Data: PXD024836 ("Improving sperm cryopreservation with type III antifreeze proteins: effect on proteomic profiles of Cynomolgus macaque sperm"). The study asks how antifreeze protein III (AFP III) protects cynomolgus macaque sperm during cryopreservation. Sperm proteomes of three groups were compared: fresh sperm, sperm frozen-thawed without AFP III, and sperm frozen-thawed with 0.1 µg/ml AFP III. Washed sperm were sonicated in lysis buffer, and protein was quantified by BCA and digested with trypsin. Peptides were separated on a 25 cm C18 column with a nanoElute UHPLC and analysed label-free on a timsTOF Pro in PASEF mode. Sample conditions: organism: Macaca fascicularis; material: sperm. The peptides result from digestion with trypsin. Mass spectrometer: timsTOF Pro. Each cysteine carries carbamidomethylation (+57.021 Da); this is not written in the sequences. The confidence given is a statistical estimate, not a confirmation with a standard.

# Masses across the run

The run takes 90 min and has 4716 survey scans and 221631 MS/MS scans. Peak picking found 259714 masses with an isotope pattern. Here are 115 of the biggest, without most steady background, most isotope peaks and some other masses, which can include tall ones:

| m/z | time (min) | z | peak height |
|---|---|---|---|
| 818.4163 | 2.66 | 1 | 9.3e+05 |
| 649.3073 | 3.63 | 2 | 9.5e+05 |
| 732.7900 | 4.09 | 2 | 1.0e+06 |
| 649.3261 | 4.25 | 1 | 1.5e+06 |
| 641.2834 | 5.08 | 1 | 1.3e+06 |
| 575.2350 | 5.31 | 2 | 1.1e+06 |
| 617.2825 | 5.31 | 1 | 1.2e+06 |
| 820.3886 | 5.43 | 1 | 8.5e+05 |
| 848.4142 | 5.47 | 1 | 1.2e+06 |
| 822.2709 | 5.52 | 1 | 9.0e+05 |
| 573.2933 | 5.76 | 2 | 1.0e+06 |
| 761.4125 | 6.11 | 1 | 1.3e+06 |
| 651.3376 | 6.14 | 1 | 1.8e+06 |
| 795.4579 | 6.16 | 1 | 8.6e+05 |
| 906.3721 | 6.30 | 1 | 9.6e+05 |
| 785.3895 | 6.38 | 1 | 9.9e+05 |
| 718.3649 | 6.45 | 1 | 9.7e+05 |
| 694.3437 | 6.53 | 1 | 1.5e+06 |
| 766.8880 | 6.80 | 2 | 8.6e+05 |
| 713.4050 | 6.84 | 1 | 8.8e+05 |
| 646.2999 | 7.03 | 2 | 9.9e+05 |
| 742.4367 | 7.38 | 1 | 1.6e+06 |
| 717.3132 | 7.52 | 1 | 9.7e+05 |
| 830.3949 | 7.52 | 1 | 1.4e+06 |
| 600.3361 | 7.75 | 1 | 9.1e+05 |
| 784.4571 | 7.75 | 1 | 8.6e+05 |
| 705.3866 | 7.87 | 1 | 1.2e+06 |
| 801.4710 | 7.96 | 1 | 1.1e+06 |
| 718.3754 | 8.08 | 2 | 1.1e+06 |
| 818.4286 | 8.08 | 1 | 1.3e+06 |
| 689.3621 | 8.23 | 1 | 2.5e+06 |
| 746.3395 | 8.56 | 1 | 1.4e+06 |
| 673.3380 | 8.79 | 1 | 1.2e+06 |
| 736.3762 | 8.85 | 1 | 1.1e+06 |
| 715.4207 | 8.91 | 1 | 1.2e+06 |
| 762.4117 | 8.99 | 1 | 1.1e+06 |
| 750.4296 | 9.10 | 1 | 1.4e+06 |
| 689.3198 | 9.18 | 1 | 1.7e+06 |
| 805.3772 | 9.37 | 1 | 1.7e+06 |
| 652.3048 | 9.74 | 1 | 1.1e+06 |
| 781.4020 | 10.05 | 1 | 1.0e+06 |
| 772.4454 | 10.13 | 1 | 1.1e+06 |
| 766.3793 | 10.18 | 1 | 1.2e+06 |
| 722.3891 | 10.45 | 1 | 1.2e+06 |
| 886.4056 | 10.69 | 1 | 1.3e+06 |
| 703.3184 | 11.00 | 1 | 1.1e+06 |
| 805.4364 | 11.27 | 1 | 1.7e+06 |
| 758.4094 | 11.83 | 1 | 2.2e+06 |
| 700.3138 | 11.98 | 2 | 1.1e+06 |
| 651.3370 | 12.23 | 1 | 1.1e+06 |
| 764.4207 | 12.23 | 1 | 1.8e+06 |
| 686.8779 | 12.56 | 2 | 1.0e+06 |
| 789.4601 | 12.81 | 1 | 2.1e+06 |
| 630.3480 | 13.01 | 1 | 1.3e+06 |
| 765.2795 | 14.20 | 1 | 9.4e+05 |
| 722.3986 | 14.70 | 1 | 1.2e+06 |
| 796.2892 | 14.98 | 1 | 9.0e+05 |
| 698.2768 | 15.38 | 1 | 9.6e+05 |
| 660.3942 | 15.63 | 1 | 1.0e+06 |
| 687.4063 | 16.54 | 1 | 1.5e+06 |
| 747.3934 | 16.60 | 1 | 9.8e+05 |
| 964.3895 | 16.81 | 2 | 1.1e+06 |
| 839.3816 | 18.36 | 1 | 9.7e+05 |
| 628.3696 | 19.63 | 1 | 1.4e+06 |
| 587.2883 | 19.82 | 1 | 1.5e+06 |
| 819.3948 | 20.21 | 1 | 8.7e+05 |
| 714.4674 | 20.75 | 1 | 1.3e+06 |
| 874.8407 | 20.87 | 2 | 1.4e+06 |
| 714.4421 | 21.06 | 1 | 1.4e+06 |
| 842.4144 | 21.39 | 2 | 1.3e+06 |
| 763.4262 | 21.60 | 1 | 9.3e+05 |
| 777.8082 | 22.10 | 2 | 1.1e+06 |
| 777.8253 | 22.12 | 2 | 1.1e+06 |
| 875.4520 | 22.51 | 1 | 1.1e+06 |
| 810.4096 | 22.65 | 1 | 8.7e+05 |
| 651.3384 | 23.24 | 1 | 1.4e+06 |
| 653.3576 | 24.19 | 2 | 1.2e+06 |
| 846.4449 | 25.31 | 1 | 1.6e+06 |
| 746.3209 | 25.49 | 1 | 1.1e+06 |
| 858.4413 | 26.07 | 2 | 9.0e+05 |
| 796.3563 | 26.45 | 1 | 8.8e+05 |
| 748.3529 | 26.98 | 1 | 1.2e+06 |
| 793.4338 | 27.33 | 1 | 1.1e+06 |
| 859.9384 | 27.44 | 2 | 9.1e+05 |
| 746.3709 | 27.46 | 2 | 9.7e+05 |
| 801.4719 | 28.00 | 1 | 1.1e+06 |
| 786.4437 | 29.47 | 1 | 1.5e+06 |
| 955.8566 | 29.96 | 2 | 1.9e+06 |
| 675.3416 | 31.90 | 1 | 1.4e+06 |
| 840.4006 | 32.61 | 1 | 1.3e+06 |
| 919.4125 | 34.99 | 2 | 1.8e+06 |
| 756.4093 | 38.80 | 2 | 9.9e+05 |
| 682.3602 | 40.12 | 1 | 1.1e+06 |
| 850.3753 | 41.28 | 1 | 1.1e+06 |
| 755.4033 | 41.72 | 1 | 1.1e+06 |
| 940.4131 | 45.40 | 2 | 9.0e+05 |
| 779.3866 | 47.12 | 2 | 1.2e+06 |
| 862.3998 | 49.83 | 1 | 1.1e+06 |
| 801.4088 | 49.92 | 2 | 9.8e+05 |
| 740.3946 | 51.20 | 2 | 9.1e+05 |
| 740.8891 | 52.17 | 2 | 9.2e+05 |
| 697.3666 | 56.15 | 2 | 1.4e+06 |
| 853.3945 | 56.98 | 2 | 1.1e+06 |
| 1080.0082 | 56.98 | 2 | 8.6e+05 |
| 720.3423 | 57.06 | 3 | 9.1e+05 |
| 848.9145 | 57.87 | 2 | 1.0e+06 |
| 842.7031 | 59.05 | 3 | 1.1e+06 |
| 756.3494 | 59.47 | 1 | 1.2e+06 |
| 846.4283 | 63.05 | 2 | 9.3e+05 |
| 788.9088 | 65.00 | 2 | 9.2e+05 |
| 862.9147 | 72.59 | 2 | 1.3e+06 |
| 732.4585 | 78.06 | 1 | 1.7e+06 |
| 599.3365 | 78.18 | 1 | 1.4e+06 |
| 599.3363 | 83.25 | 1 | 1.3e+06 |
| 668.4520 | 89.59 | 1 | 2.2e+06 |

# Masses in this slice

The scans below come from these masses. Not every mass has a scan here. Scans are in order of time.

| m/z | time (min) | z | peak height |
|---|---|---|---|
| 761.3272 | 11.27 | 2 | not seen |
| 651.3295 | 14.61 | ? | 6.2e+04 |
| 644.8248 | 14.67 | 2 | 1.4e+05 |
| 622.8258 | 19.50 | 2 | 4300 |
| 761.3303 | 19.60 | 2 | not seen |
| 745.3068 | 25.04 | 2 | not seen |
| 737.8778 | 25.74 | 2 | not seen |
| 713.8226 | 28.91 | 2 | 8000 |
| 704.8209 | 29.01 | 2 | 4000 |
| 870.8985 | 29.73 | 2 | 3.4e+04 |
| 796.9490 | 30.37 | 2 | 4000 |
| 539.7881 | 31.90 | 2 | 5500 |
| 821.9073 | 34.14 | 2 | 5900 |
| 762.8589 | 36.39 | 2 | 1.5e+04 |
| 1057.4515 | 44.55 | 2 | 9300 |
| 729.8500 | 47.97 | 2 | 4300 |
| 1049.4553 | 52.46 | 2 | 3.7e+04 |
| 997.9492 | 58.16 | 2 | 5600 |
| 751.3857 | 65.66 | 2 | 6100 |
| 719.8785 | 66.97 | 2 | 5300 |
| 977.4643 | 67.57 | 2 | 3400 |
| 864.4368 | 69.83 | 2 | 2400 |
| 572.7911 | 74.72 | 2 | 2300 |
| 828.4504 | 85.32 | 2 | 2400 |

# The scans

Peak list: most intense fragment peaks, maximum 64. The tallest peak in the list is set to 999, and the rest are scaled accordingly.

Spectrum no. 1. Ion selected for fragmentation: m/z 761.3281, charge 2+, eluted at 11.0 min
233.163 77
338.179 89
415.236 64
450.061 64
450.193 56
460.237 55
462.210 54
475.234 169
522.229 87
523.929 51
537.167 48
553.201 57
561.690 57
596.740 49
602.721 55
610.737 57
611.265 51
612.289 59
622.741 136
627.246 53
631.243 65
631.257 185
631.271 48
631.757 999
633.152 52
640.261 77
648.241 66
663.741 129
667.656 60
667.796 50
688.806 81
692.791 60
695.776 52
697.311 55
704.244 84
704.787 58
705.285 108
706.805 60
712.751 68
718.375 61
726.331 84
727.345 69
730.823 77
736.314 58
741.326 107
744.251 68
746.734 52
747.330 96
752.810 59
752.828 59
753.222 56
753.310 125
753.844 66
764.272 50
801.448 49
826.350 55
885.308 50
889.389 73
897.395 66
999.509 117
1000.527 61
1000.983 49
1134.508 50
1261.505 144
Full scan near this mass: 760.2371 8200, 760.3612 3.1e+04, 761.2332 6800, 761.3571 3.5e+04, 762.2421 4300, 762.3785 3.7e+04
Marked peaks: 338.179 y2 +YR | 475.234 y3 +H | 612.289 y4 +H | 726.331 y5 +N | 889.389 y6 +Y | 1261.505 y9 +PDC | 631.257 y9 2+ | 704.787 y10 2+ +F | 622.741 y9-NH3 2+ | 695.776 y10-H2O 2+ | 233.163 a2 | 752.828 precursor-NH3 2+
Assignment: LFPDCYNHHYR
How sure: very strong, 99%

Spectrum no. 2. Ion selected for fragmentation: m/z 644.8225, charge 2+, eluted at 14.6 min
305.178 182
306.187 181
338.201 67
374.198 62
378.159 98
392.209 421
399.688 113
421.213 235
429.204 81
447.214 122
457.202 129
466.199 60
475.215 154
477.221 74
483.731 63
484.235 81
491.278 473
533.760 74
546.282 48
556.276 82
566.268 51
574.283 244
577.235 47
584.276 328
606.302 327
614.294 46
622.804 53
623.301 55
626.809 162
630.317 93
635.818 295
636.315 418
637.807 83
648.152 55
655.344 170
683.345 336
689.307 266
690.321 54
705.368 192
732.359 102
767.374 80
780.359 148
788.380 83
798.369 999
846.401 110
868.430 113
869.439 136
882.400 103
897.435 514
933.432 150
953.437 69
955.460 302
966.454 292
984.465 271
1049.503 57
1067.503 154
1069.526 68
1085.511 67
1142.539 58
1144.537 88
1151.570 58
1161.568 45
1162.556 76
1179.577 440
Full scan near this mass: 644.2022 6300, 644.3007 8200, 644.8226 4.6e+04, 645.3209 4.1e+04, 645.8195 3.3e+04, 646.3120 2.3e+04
Marked peaks: 305.178 y3 +TGK | 392.209 y4 +S | 491.278 y5 +V | 606.302 y6 +D | 705.368 y7 +V | 868.430 y8 +Y | 955.460 y9 +S | 1151.570 y11 +T[Dehydrated]L | 421.213 b4 | 584.276 b5 +Y | 683.345 b6 +V | 798.369 b7 +D | 399.688 b7 2+ | 897.435 b8 +V | 984.465 b9 +S | 1085.511 b10 +T | 1142.539 b11 +G | 374.198 y4-H2O | 566.268 b5-H2O | 780.359 b7-H2O | 966.454 b9-H2O | 483.731 b9-H2O 2+ | 1067.503 b10-H2O | 306.187 a3 | 655.344 a6 | 869.439 a8 | 635.818 precursor-H2O 2+ | 636.315 precursor-NH3 2+ | 378.159 YVD internal
Assignment: HT[Dehydrated]LSYVDVSTGK
How sure: strong, 85%

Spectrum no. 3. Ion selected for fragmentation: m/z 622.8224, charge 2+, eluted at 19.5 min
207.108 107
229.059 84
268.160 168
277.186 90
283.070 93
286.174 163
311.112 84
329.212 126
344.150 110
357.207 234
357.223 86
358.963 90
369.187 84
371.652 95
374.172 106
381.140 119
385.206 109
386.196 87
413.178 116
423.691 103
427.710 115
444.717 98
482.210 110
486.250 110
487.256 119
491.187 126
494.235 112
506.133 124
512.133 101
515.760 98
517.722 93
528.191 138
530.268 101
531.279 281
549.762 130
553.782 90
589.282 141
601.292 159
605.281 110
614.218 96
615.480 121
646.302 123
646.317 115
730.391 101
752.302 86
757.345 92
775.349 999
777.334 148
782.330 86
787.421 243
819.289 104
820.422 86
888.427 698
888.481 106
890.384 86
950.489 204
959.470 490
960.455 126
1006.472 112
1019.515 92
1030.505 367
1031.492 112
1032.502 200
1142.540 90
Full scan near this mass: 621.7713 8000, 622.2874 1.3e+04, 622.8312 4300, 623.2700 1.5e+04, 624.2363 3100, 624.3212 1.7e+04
Marked peaks: 531.279 y4 | 646.317 y5 +D | 775.349 y6 +E | 888.427 y7 +L | 444.717 y7 2+ | 959.470 y8 +A | 1030.505 y9 +A | 515.760 y9 2+ | 286.174 b3 +LTA | 357.207 b4 +A | 757.345 y6-H2O | 268.160 b3-H2O | 329.212 a4 | 385.206 AALE internal
Assignment: LTAALEDEQVR
How sure: very strong, 99%

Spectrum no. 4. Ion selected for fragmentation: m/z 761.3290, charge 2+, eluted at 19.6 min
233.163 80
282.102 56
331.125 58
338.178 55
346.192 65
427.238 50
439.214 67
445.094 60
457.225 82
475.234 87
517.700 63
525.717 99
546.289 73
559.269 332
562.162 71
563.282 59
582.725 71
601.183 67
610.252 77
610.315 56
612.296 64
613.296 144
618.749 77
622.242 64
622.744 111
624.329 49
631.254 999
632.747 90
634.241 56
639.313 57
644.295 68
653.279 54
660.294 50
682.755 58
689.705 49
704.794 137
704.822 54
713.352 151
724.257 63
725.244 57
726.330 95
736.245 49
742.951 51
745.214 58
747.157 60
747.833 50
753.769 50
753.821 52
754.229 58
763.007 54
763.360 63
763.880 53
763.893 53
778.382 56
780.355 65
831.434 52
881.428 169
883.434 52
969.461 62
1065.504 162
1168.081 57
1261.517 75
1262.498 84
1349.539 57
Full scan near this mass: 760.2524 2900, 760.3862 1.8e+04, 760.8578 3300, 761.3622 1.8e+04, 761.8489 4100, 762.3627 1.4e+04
Same precursor as scan 1, but 9 min later. Shared peaks include scan 1's y2, y3, y4, y5, y9, y9 2+ and y10 2+.
Marked peaks: 338.178 y2 +YR | 475.234 y3 +H | 612.296 y4 +H | 726.330 y5 +N | 582.725 y8 2+ +DCY | 1261.517 y9 +P | 631.254 y9 2+ | 704.794 y10 2+ +F | 457.225 y3-H2O | 622.242 y9-H2O 2+ | 622.744 y9-NH3 2+ | 233.163 a2
Assignment: LFPDCYNHHYR
How sure: very strong, 99%

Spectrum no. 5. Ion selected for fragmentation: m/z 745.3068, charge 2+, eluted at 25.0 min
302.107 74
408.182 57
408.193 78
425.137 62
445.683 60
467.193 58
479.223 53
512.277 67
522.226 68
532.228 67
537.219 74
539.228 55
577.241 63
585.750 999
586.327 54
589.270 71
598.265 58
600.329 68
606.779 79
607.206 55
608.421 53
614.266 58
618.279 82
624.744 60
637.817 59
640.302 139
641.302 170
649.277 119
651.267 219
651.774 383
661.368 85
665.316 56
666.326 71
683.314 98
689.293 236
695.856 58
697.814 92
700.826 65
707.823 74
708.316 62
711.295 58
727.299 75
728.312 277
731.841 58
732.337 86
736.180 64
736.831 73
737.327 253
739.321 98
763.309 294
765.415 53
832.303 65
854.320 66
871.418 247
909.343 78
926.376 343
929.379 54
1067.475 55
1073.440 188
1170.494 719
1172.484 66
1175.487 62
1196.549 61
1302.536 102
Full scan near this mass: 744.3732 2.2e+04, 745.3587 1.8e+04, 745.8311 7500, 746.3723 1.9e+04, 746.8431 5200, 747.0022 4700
Marked peaks: 649.277 y5 | 763.309 y6 +N | 926.376 y7 +Y | 1073.440 y8 +F | 537.219 y8 2+ | 1170.494 y9 +P | 585.750 y9 2+ | 651.267 y10 2+ +M | 727.299 b6 | 909.343 y7-NH3 | 577.241 y9-NH3 2+ | 522.226 PFYN internal | 539.228 MPFY internal
Assignment: TSMPFYNSEEER
How sure: very strong, 99%

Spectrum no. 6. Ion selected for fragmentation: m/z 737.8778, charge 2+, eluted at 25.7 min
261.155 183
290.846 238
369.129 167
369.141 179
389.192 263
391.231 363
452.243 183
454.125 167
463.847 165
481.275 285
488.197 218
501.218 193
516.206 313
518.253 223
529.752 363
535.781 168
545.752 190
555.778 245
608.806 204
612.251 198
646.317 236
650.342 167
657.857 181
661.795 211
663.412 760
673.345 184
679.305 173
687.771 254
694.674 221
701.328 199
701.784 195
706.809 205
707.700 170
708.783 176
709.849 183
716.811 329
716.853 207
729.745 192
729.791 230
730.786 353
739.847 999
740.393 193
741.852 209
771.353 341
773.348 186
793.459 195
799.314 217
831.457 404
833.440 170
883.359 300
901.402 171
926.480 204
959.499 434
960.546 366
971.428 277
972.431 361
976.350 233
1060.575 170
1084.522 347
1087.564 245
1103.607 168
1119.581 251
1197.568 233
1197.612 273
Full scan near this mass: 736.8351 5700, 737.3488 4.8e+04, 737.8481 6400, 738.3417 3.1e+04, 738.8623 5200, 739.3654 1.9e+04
Marked peaks: 391.231 y3 +IMK | 833.440 y7 | 771.353 b6 | 971.428 b8 +EA | 1084.522 b9 +I | 1197.612 b10 +I | 883.359 b7-NH3
Assignment: RENLEEEAIIMK
How sure: very weak, 30%

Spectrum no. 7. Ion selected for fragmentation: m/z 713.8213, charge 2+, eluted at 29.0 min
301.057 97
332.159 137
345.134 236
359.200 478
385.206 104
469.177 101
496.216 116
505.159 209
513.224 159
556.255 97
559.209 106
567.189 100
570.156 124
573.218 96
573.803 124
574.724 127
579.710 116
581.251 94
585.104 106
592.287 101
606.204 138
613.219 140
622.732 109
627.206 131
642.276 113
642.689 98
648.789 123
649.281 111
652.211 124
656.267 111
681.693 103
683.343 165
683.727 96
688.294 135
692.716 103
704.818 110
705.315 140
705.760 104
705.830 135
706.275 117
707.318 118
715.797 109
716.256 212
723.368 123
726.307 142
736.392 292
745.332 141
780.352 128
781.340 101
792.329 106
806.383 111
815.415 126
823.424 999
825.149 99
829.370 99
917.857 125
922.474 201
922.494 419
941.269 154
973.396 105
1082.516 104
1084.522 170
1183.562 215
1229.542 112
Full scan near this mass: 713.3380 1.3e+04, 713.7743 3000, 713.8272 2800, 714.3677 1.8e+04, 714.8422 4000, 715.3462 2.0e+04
Marked peaks: 359.200 y3 +PSR | 736.392 y6 +TYL | 823.424 y7 +S | 922.494 y8 +V | 1082.516 y9 +C | 1183.562 y10 +T | 592.287 y10 2+ | 345.134 b3 +DQT | 505.159 b4 +C | 806.383 y7-NH3 | 704.818 precursor-H2O 2+ | 705.315 precursor-NH3 2+
Assignment: DQTCVSTYLPSR
How sure: strong, 90%

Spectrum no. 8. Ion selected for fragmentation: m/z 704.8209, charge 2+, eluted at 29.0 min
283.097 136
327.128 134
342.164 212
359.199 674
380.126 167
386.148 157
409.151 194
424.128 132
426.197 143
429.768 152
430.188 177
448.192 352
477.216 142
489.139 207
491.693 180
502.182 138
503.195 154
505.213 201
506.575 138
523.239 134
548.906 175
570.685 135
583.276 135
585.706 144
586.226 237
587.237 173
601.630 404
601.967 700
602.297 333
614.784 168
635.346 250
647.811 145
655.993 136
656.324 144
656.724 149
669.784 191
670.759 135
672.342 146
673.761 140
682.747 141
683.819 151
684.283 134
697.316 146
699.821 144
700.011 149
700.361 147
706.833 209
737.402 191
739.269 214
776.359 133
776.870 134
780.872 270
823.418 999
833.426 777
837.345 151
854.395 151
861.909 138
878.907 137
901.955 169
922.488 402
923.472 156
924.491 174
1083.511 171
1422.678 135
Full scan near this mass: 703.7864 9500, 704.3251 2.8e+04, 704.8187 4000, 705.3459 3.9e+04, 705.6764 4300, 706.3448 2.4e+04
Against scan 7, this peptide measures about 18.00 Da lighter. The peaks in common include scan 7's y3, y7 and y8. Moved by the same mass, divided by the ion's charge: scan 7's b3 to 327.128, y10 2+ to 583.276.
Marked peaks: 359.199 y3 +PSR | 635.346 y5 +YL | 823.418 y7 +ST | 922.488 y8 +V | 583.276 y10 2+ +T[Dehydrated]C | 327.128 b3 +DQT[Dehydrated] | 586.226 b5 +CV
Assignment: DQT[Dehydrated]CVSTYLPSR
How sure: weak, 60%
Also possible: D[Dehydrated]QTCVSTYLPSR [very weak, 30%]

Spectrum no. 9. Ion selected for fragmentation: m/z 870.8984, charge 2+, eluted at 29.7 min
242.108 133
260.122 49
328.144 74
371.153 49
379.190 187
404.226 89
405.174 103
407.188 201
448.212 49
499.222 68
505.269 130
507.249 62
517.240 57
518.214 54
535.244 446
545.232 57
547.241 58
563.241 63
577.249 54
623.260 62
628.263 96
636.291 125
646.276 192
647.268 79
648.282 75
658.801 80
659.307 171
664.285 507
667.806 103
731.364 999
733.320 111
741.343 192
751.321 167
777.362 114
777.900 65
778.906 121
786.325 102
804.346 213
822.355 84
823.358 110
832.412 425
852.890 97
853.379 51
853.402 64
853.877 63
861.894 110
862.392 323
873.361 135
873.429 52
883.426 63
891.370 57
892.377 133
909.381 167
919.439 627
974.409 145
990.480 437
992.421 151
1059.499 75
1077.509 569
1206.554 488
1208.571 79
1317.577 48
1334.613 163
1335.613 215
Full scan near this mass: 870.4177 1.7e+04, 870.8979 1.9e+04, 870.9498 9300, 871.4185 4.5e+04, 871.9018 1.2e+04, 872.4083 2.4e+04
Marked peaks: 404.226 y3 +WAK | 505.269 y4 +T | 731.364 y6 +PE | 832.412 y7 +T | 919.439 y8 +S | 990.480 y9 +A | 1077.509 y10 +S | 1206.554 y11 +E | 1334.613 y12 +Q | 667.806 y12 2+ | 741.343 y13 2+ +F | 260.122 b3 +STA | 407.188 b4 +F | 535.244 b5 +Q | 664.285 b6 +E | 751.321 b7 +S | 822.355 b8 +A | 909.381 b9 +S | 1059.499 y10-H2O | 1317.577 y12-NH3 | 658.801 y12-H2O 2+ | 659.307 y12-NH3 2+ | 242.108 b3-H2O | 517.240 b5-H2O | 518.214 b5-NH3 | 646.276 b6-H2O | 647.268 b6-NH3 | 733.320 b7-H2O | 804.346 b8-H2O | 891.370 b9-H2O | 992.421 b10-H2O | 507.249 a5 | 636.291 a6 | 861.894 precursor-H2O 2+ | 862.392 precursor-NH3 2+ | 328.144 TPE internal | 405.174 FQE internal | 448.212 TAFQ internal | 1335.613 y12 13C
Assignment: STAFQESASTPETWAK
How sure: very strong, 99%

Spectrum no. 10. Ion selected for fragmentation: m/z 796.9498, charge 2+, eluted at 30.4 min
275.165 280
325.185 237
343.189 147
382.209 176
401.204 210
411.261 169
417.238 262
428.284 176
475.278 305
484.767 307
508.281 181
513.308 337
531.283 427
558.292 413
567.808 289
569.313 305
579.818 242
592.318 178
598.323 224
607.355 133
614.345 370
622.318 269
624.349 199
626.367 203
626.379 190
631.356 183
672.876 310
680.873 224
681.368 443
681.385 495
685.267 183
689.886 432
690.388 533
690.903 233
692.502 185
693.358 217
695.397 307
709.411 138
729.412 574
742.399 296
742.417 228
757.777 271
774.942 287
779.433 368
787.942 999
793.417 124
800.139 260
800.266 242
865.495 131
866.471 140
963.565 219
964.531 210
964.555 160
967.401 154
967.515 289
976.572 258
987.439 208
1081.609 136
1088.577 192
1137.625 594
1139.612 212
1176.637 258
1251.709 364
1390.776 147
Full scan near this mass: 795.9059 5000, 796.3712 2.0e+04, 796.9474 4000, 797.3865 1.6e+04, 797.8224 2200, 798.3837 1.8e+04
Marked peaks: 275.165 y3 +AGK | 417.238 y5 +AA | 531.283 y6 +N | 729.412 y8 +VV | 866.471 y9 +H | 967.515 y10 +T | 1137.625 y12 +GI | 569.313 y12 2+ | 689.886 y14 2+ +QL | 343.189 b3 +LTQ | 513.308 b5 +LG | 626.379 b6 +I | 963.565 b9 +THV | 1176.637 b11 +VN | 624.349 b12 2+ +A | 695.397 b14 2+ +AA | 680.873 y14-H2O 2+ | 681.385 y14-NH3 2+ | 325.185 b3-H2O | 709.411 b7-H2O | 579.818 b11-H2O 2+ | 787.942 precursor-H2O 2+ | 690.388 y14 2+ 13C
Assignment: LTQLGITHVVNAAAGK
How sure: very strong, 99%

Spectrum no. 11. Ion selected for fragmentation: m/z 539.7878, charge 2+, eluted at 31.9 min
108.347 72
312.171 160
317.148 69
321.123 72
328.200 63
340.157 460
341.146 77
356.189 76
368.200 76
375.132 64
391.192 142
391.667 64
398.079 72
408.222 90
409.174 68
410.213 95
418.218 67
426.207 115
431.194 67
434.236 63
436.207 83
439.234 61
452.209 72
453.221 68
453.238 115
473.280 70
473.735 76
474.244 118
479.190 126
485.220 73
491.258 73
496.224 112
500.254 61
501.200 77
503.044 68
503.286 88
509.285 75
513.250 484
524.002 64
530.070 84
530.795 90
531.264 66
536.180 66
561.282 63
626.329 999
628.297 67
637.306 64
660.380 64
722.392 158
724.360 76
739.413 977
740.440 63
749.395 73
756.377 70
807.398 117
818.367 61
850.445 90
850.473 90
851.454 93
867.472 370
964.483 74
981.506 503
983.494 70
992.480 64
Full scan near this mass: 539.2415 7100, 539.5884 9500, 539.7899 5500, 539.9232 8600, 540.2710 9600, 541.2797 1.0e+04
Marked peaks: -
Assignment: no confident match

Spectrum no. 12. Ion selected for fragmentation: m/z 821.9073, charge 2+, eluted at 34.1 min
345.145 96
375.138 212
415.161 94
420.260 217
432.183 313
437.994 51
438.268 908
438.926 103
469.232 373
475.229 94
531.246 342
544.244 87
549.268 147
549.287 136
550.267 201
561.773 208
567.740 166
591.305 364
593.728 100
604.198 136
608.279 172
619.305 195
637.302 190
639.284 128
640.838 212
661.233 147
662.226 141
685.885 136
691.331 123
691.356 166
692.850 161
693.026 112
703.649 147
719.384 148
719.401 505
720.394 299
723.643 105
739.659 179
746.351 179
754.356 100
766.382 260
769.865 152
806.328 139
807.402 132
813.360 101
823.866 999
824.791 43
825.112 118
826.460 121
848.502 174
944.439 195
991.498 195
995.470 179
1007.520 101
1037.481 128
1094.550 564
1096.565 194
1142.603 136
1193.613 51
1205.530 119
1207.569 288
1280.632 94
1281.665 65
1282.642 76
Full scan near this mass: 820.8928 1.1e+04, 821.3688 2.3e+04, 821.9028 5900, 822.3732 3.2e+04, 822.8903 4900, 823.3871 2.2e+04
Marked peaks: 438.268 y4 | 719.401 y7 +PPS | 1007.520 y9 +CK | 1094.550 y10 +S | 1193.613 y11 +V | 1280.632 y12 +S | 640.838 y12 2+ | 691.356 y13 2+ +T | 549.268 b5 | 1205.530 b11 | 420.260 y4-H2O | 432.183 b4-H2O | 531.246 b5-H2O | 691.331 b13-H2O 2+ | 475.229 VSCK internal
Assignment: NFTSVSCKPPSPPPK
How sure: very strong, 99%

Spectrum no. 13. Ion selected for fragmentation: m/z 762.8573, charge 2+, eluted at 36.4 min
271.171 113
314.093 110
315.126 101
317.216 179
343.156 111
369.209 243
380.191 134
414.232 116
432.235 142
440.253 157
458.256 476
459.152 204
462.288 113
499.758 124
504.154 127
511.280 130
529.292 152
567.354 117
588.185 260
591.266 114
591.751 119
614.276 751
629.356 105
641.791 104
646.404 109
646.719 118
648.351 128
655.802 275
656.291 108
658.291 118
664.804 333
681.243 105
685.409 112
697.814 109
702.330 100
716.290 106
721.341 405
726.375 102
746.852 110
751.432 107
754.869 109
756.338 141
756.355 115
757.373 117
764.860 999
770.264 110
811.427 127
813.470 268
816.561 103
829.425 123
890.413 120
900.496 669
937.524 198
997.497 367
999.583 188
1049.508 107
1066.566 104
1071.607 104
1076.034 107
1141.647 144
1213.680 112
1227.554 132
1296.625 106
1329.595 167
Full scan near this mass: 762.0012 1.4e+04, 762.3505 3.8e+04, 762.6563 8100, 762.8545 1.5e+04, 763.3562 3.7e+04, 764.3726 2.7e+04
Marked peaks: 462.288 y4 | 646.404 y6 +AL | 937.524 y8 +QY | 1066.566 y9 +E | 1296.625 y11 +DD | 459.152 b4 | 588.185 b5 +E
Assignment: PMDDEQYALLTTK
How sure: moderate, 70%

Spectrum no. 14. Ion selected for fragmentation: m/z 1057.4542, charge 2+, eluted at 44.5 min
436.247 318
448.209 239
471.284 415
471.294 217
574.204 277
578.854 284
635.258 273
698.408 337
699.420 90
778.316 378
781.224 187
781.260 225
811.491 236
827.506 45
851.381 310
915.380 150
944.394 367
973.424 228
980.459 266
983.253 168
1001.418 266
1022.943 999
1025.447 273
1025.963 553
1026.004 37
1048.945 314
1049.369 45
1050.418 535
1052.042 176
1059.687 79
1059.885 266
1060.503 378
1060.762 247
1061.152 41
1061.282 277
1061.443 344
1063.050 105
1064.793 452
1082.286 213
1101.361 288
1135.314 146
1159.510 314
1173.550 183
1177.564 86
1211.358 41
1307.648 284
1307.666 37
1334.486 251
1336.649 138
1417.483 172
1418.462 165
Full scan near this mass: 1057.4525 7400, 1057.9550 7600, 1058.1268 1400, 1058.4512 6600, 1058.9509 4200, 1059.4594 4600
Marked peaks: 471.294 y4 | 698.408 y6 +LN | 811.491 y7 +L | 1336.649 y11 | 973.424 y16 2+ | 574.204 b5 | 1101.361 b9 | 1048.945 precursor-NH3 2+
Assignment: APNMCGM[Oxidation]YCSDLLNPNLK
How sure: weak, 60%
Also possible: APNM[Oxidation]CGMYCSDLLNPNLK [very weak, 10%]

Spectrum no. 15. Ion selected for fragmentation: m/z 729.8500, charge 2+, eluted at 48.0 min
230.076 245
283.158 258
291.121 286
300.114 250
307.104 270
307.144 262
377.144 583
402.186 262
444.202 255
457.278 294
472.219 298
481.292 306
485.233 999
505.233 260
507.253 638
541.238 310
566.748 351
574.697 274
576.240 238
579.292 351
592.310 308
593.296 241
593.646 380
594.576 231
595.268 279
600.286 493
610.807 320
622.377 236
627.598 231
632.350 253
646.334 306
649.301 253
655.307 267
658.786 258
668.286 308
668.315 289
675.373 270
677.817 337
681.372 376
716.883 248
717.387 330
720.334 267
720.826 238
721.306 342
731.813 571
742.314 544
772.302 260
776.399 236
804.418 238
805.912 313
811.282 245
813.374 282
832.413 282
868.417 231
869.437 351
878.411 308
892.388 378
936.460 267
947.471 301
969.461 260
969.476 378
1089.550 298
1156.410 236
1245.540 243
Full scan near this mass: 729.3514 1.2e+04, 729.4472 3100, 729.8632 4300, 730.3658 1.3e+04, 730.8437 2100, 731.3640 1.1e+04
Marked peaks: 307.144 y2 +CK | 507.253 y4 +SL | 717.387 y6 +PL | 832.413 y7 +D | 969.476 y8 +H | 485.233 y8 2+ | 230.076 b2 +ND | 377.144 b3 +F | 742.314 b6 +LHD | 472.219 b4-H2O
Assignment: NDFLHDPLSLCK
How sure: very strong, 99%

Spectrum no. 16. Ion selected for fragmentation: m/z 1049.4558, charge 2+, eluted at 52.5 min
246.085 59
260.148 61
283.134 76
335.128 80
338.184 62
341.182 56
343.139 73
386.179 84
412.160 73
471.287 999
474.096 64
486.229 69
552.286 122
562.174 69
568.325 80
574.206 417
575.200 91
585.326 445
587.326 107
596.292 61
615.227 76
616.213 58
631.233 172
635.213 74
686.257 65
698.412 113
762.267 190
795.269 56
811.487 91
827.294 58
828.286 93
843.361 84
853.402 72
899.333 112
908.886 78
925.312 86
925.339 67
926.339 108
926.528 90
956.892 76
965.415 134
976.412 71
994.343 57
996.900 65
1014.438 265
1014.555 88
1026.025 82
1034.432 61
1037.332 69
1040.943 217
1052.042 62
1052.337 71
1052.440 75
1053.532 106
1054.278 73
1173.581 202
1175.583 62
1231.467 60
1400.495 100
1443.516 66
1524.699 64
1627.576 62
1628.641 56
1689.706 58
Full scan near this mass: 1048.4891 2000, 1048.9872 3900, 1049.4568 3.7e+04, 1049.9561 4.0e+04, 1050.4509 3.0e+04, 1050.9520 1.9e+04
Marked peaks: 471.287 y4 | 585.326 y5 +N | 698.412 y6 +L | 811.487 y7 +L | 926.528 y8 +D | 1173.581 y10 +CS | 1524.699 y13 +GMY | 965.415 y16 2+ +NMC | 283.134 b3 +APN | 574.206 b5 +MC | 631.233 b6 +G | 762.267 b7 +M | 925.339 b8 +Y | 1400.495 b12 | 956.892 y16-NH3 2+ | 1040.943 precursor-NH3 2+ | 343.139 PNM internal
Assignment: APNMCGMYCSDLLNPNLK
How sure: very strong, 98%

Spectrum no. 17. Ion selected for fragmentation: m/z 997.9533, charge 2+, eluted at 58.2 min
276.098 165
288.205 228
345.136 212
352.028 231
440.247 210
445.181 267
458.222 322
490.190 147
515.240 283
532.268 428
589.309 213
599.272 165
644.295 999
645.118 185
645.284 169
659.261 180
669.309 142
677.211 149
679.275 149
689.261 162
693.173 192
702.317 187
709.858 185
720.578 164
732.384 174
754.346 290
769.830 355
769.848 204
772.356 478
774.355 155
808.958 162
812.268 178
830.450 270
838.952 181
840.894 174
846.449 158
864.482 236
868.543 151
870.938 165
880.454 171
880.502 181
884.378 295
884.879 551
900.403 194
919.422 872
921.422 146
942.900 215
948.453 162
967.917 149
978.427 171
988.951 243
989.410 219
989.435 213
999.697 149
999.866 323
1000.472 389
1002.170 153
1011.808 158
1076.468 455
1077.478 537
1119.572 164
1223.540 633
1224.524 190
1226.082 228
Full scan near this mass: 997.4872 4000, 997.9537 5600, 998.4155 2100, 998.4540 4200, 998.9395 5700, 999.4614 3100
Marked peaks: 288.205 y2 +IR | 532.268 y4 +ED | 732.384 y6 +SL | 1076.468 y10 | 1223.540 y11 +F | 884.378 y16 2+ | 458.222 b4 | 644.295 b5 +W | 772.356 b7 +GA | 919.422 b8 +F | 515.240 y4-NH3 | 754.346 b7-H2O | 988.951 precursor-H2O 2+ | 989.435 precursor-NH3 2+ | 345.136 NTE internal | 884.879 y16 2+ 13C | 1077.478 y10 13C
Assignment: INTEWGAFGDDGSLEDIR
How sure: moderate, 75%

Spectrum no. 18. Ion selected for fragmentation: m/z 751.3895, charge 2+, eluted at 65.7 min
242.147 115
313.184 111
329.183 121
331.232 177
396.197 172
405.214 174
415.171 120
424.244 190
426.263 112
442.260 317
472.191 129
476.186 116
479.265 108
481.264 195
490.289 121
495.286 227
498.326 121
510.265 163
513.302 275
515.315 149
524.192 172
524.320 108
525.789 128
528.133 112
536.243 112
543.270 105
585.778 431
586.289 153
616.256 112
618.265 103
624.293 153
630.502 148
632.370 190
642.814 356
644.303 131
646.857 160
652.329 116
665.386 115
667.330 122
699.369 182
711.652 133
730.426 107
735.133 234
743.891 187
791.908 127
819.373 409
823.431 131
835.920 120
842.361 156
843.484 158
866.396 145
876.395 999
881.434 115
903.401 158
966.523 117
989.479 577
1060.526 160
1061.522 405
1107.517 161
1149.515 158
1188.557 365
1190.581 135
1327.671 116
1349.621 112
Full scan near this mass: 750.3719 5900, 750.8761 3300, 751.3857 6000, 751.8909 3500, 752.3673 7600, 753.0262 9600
Marked peaks: 405.214 y4 | 536.243 y5 +M | 819.373 y7 +PW | 876.395 y8 +G | 989.479 y9 +L | 1060.526 y10 +A | 1188.557 y11 +Q | 442.260 b4 | 513.302 b5 +A | 966.523 b9 | 585.778 y11-H2O 2+ | 586.289 y11-NH3 2+ | 642.814 y12-NH3 2+ | 699.369 y13-NH3 2+ | 424.244 b4-H2O | 495.286 b5-H2O | 665.386 b7-H2O | 242.147 ALG internal | 313.184 LQA internal
Assignment: SILQALGPWMNSGK
How sure: strong, 90%

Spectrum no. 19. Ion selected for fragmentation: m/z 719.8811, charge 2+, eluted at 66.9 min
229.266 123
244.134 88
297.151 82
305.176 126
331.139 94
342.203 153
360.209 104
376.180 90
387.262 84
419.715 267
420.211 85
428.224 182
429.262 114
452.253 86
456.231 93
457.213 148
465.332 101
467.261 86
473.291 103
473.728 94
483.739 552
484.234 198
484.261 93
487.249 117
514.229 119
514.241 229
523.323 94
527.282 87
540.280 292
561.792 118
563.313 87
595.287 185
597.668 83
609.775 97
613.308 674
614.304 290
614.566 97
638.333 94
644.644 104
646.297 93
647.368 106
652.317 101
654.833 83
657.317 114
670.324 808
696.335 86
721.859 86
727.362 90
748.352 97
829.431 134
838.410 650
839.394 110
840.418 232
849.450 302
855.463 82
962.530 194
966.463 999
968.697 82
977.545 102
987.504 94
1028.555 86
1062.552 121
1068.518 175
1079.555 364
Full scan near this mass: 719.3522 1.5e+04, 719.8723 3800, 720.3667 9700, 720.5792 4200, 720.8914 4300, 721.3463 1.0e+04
Marked peaks: 360.209 y3 +LDL | 473.291 y4 +L | 457.213 b4 | 514.241 b5 +G | 613.308 b6 +V | 670.324 b7 +G | 838.410 b9 +PA | 419.715 b9 2+ | 966.463 b10 +Q | 483.739 b10 2+ | 1079.555 b11 +L | 540.280 b11 2+ | 342.203 y3-H2O | 595.287 b6-H2O | 652.317 b7-H2O | 297.151 PAQ internal | 523.323 PAQLL internal
Assignment: THFAGVGPAQLLDL
How sure: very strong, 99%

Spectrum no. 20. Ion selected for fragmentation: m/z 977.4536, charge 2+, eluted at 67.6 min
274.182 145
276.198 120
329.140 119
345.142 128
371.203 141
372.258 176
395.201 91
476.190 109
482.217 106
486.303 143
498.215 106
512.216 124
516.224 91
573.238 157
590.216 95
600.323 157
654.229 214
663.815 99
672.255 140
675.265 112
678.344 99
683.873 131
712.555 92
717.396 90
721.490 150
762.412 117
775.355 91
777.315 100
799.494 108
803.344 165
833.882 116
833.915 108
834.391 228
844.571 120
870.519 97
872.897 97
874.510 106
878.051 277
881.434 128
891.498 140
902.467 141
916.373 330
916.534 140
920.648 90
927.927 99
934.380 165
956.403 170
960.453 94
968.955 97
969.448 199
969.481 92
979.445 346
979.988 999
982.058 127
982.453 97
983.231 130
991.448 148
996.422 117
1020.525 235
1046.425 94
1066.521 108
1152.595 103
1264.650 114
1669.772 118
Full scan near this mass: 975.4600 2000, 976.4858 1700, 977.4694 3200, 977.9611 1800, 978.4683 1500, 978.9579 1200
Marked peaks: 372.258 y3 +PKK | 486.303 y4 +N | 891.498 y7 +YLE | 1020.525 y8 +E | 1264.650 y10 +LM | 833.915 y14 2+ | 803.344 b7 | 934.380 b8 +M | 672.255 b6-H2O | 916.373 b8-H2O | 775.355 a7 | 968.955 precursor-NH3 2+ | 969.448 precursor-NH3 2+ 13C
Assignment: TWGEDTLMEYLENPKK
How sure: strong, 85%

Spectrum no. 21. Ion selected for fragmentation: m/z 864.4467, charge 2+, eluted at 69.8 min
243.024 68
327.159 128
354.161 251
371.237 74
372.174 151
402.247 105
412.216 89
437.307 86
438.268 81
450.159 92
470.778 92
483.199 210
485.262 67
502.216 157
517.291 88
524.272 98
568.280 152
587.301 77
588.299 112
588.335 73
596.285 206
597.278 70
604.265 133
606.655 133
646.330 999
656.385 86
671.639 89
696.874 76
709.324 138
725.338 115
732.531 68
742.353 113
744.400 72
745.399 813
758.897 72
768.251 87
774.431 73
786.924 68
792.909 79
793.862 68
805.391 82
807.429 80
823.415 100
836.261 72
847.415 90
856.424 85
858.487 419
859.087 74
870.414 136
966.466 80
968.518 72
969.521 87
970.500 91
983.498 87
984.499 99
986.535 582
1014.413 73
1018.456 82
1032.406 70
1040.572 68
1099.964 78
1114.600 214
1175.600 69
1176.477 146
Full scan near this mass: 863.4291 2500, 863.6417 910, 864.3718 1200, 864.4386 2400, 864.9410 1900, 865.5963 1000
Marked peaks: 517.291 y4 | 646.330 y5 +E | 745.399 y6 +V | 858.487 y7 +L | 986.535 y8 +Q | 1114.600 y9 +Q | 372.174 b3 +ELE | 742.353 b6 +ELQ | 870.414 b7 +Q | 983.498 b8 +L | 968.518 y8-H2O | 969.521 y8-NH3 | 485.262 y8-NH3 2+ | 354.161 b3-H2O | 483.199 b4-H2O | 596.285 b5-H2O | 725.338 b6-NH3 | 966.466 b8-NH3 | 984.499 b8 13C
Assignment: ELEELQQLVEEQLK
How sure: very strong, 99%

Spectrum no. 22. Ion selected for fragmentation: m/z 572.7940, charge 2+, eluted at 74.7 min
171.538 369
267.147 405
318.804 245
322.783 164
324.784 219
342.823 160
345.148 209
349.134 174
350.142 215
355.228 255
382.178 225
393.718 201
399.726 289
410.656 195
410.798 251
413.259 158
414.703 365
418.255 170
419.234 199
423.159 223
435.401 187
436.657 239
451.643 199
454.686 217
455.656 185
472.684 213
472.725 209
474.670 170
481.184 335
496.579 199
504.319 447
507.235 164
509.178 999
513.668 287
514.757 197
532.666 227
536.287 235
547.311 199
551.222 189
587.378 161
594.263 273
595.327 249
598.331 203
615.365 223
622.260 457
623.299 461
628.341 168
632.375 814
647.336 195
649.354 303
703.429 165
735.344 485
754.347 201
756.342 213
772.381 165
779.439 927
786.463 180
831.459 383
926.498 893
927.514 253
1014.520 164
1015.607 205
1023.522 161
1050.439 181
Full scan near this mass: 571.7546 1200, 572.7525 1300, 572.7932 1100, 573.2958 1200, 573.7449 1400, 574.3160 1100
Marked peaks: 504.319 y4 | 632.375 y5 +Q | 779.439 y6 +F | 754.347 b6 | 615.365 y5-NH3
Assignment: MSFFQLLMK
How sure: strong, 90%

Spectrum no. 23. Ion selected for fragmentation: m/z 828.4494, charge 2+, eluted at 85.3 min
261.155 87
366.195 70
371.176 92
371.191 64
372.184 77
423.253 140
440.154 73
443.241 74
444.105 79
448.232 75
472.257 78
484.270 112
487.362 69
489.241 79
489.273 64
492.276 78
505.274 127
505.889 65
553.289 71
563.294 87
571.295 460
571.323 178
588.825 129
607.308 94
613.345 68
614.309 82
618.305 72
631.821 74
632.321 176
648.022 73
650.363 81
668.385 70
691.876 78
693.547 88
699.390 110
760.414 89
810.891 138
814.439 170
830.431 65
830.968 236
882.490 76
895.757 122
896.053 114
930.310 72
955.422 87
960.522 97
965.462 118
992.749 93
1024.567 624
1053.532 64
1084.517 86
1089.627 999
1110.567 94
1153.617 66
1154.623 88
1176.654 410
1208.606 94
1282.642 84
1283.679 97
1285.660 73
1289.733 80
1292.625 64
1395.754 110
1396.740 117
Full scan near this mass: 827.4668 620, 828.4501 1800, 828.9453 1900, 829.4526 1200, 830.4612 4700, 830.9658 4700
Marked peaks: 423.253 y3 +YLK | 814.439 y6 +PFF | 1024.567 y8 +PL | 1153.617 y9 +E | 1282.642 y10 +E | 1395.754 y11 +L | 261.155 b2 +FL | 632.321 b5 +LEE | 1396.740 b11 | 553.289 y4-NH3 | 614.309 b5-H2O | 1154.623 y9 13C
Assignment: FLLEEPLPFFYLK
How sure: very strong, 99%

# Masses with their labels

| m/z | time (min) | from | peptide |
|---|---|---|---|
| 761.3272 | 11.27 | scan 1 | LFPDCYNHHYR |
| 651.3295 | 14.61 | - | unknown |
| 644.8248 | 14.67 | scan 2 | HT[Dehydrated]LSYVDVSTGK |
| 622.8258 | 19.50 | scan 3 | LTAALEDEQVR |
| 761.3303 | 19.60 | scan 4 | LFPDCYNHHYR |
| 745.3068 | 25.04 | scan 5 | TSMPFYNSEEER |
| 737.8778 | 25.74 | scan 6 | RENLEEEAIIMK (only a guess) |
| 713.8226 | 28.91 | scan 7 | DQTCVSTYLPSR |
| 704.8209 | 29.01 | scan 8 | DQT[Dehydrated]CVSTYLPSR (site uncertain) |
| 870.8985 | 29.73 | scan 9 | STAFQESASTPETWAK |
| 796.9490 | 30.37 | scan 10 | LTQLGITHVVNAAAGK |
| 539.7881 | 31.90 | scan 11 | unknown |
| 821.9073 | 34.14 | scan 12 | NFTSVSCKPPSPPPK |
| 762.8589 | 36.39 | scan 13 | PMDDEQYALLTTK (uncertain) |
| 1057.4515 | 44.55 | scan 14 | APNMCGM[Oxidation]YCSDLLNPNLK (uncertain) |
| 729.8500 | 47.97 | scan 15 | NDFLHDPLSLCK |
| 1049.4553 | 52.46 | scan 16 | APNMCGMYCSDLLNPNLK |
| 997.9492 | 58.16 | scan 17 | INTEWGAFGDDGSLEDIR (uncertain) |
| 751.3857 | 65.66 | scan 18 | SILQALGPWMNSGK |
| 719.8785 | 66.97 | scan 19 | THFAGVGPAQLLDL |
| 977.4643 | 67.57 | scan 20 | TWGEDTLMEYLENPKK |
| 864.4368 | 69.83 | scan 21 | ELEELQQLVEEQLK |
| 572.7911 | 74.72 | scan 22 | MSFFQLLMK |
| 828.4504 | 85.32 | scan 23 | FLLEEPLPFFYLK |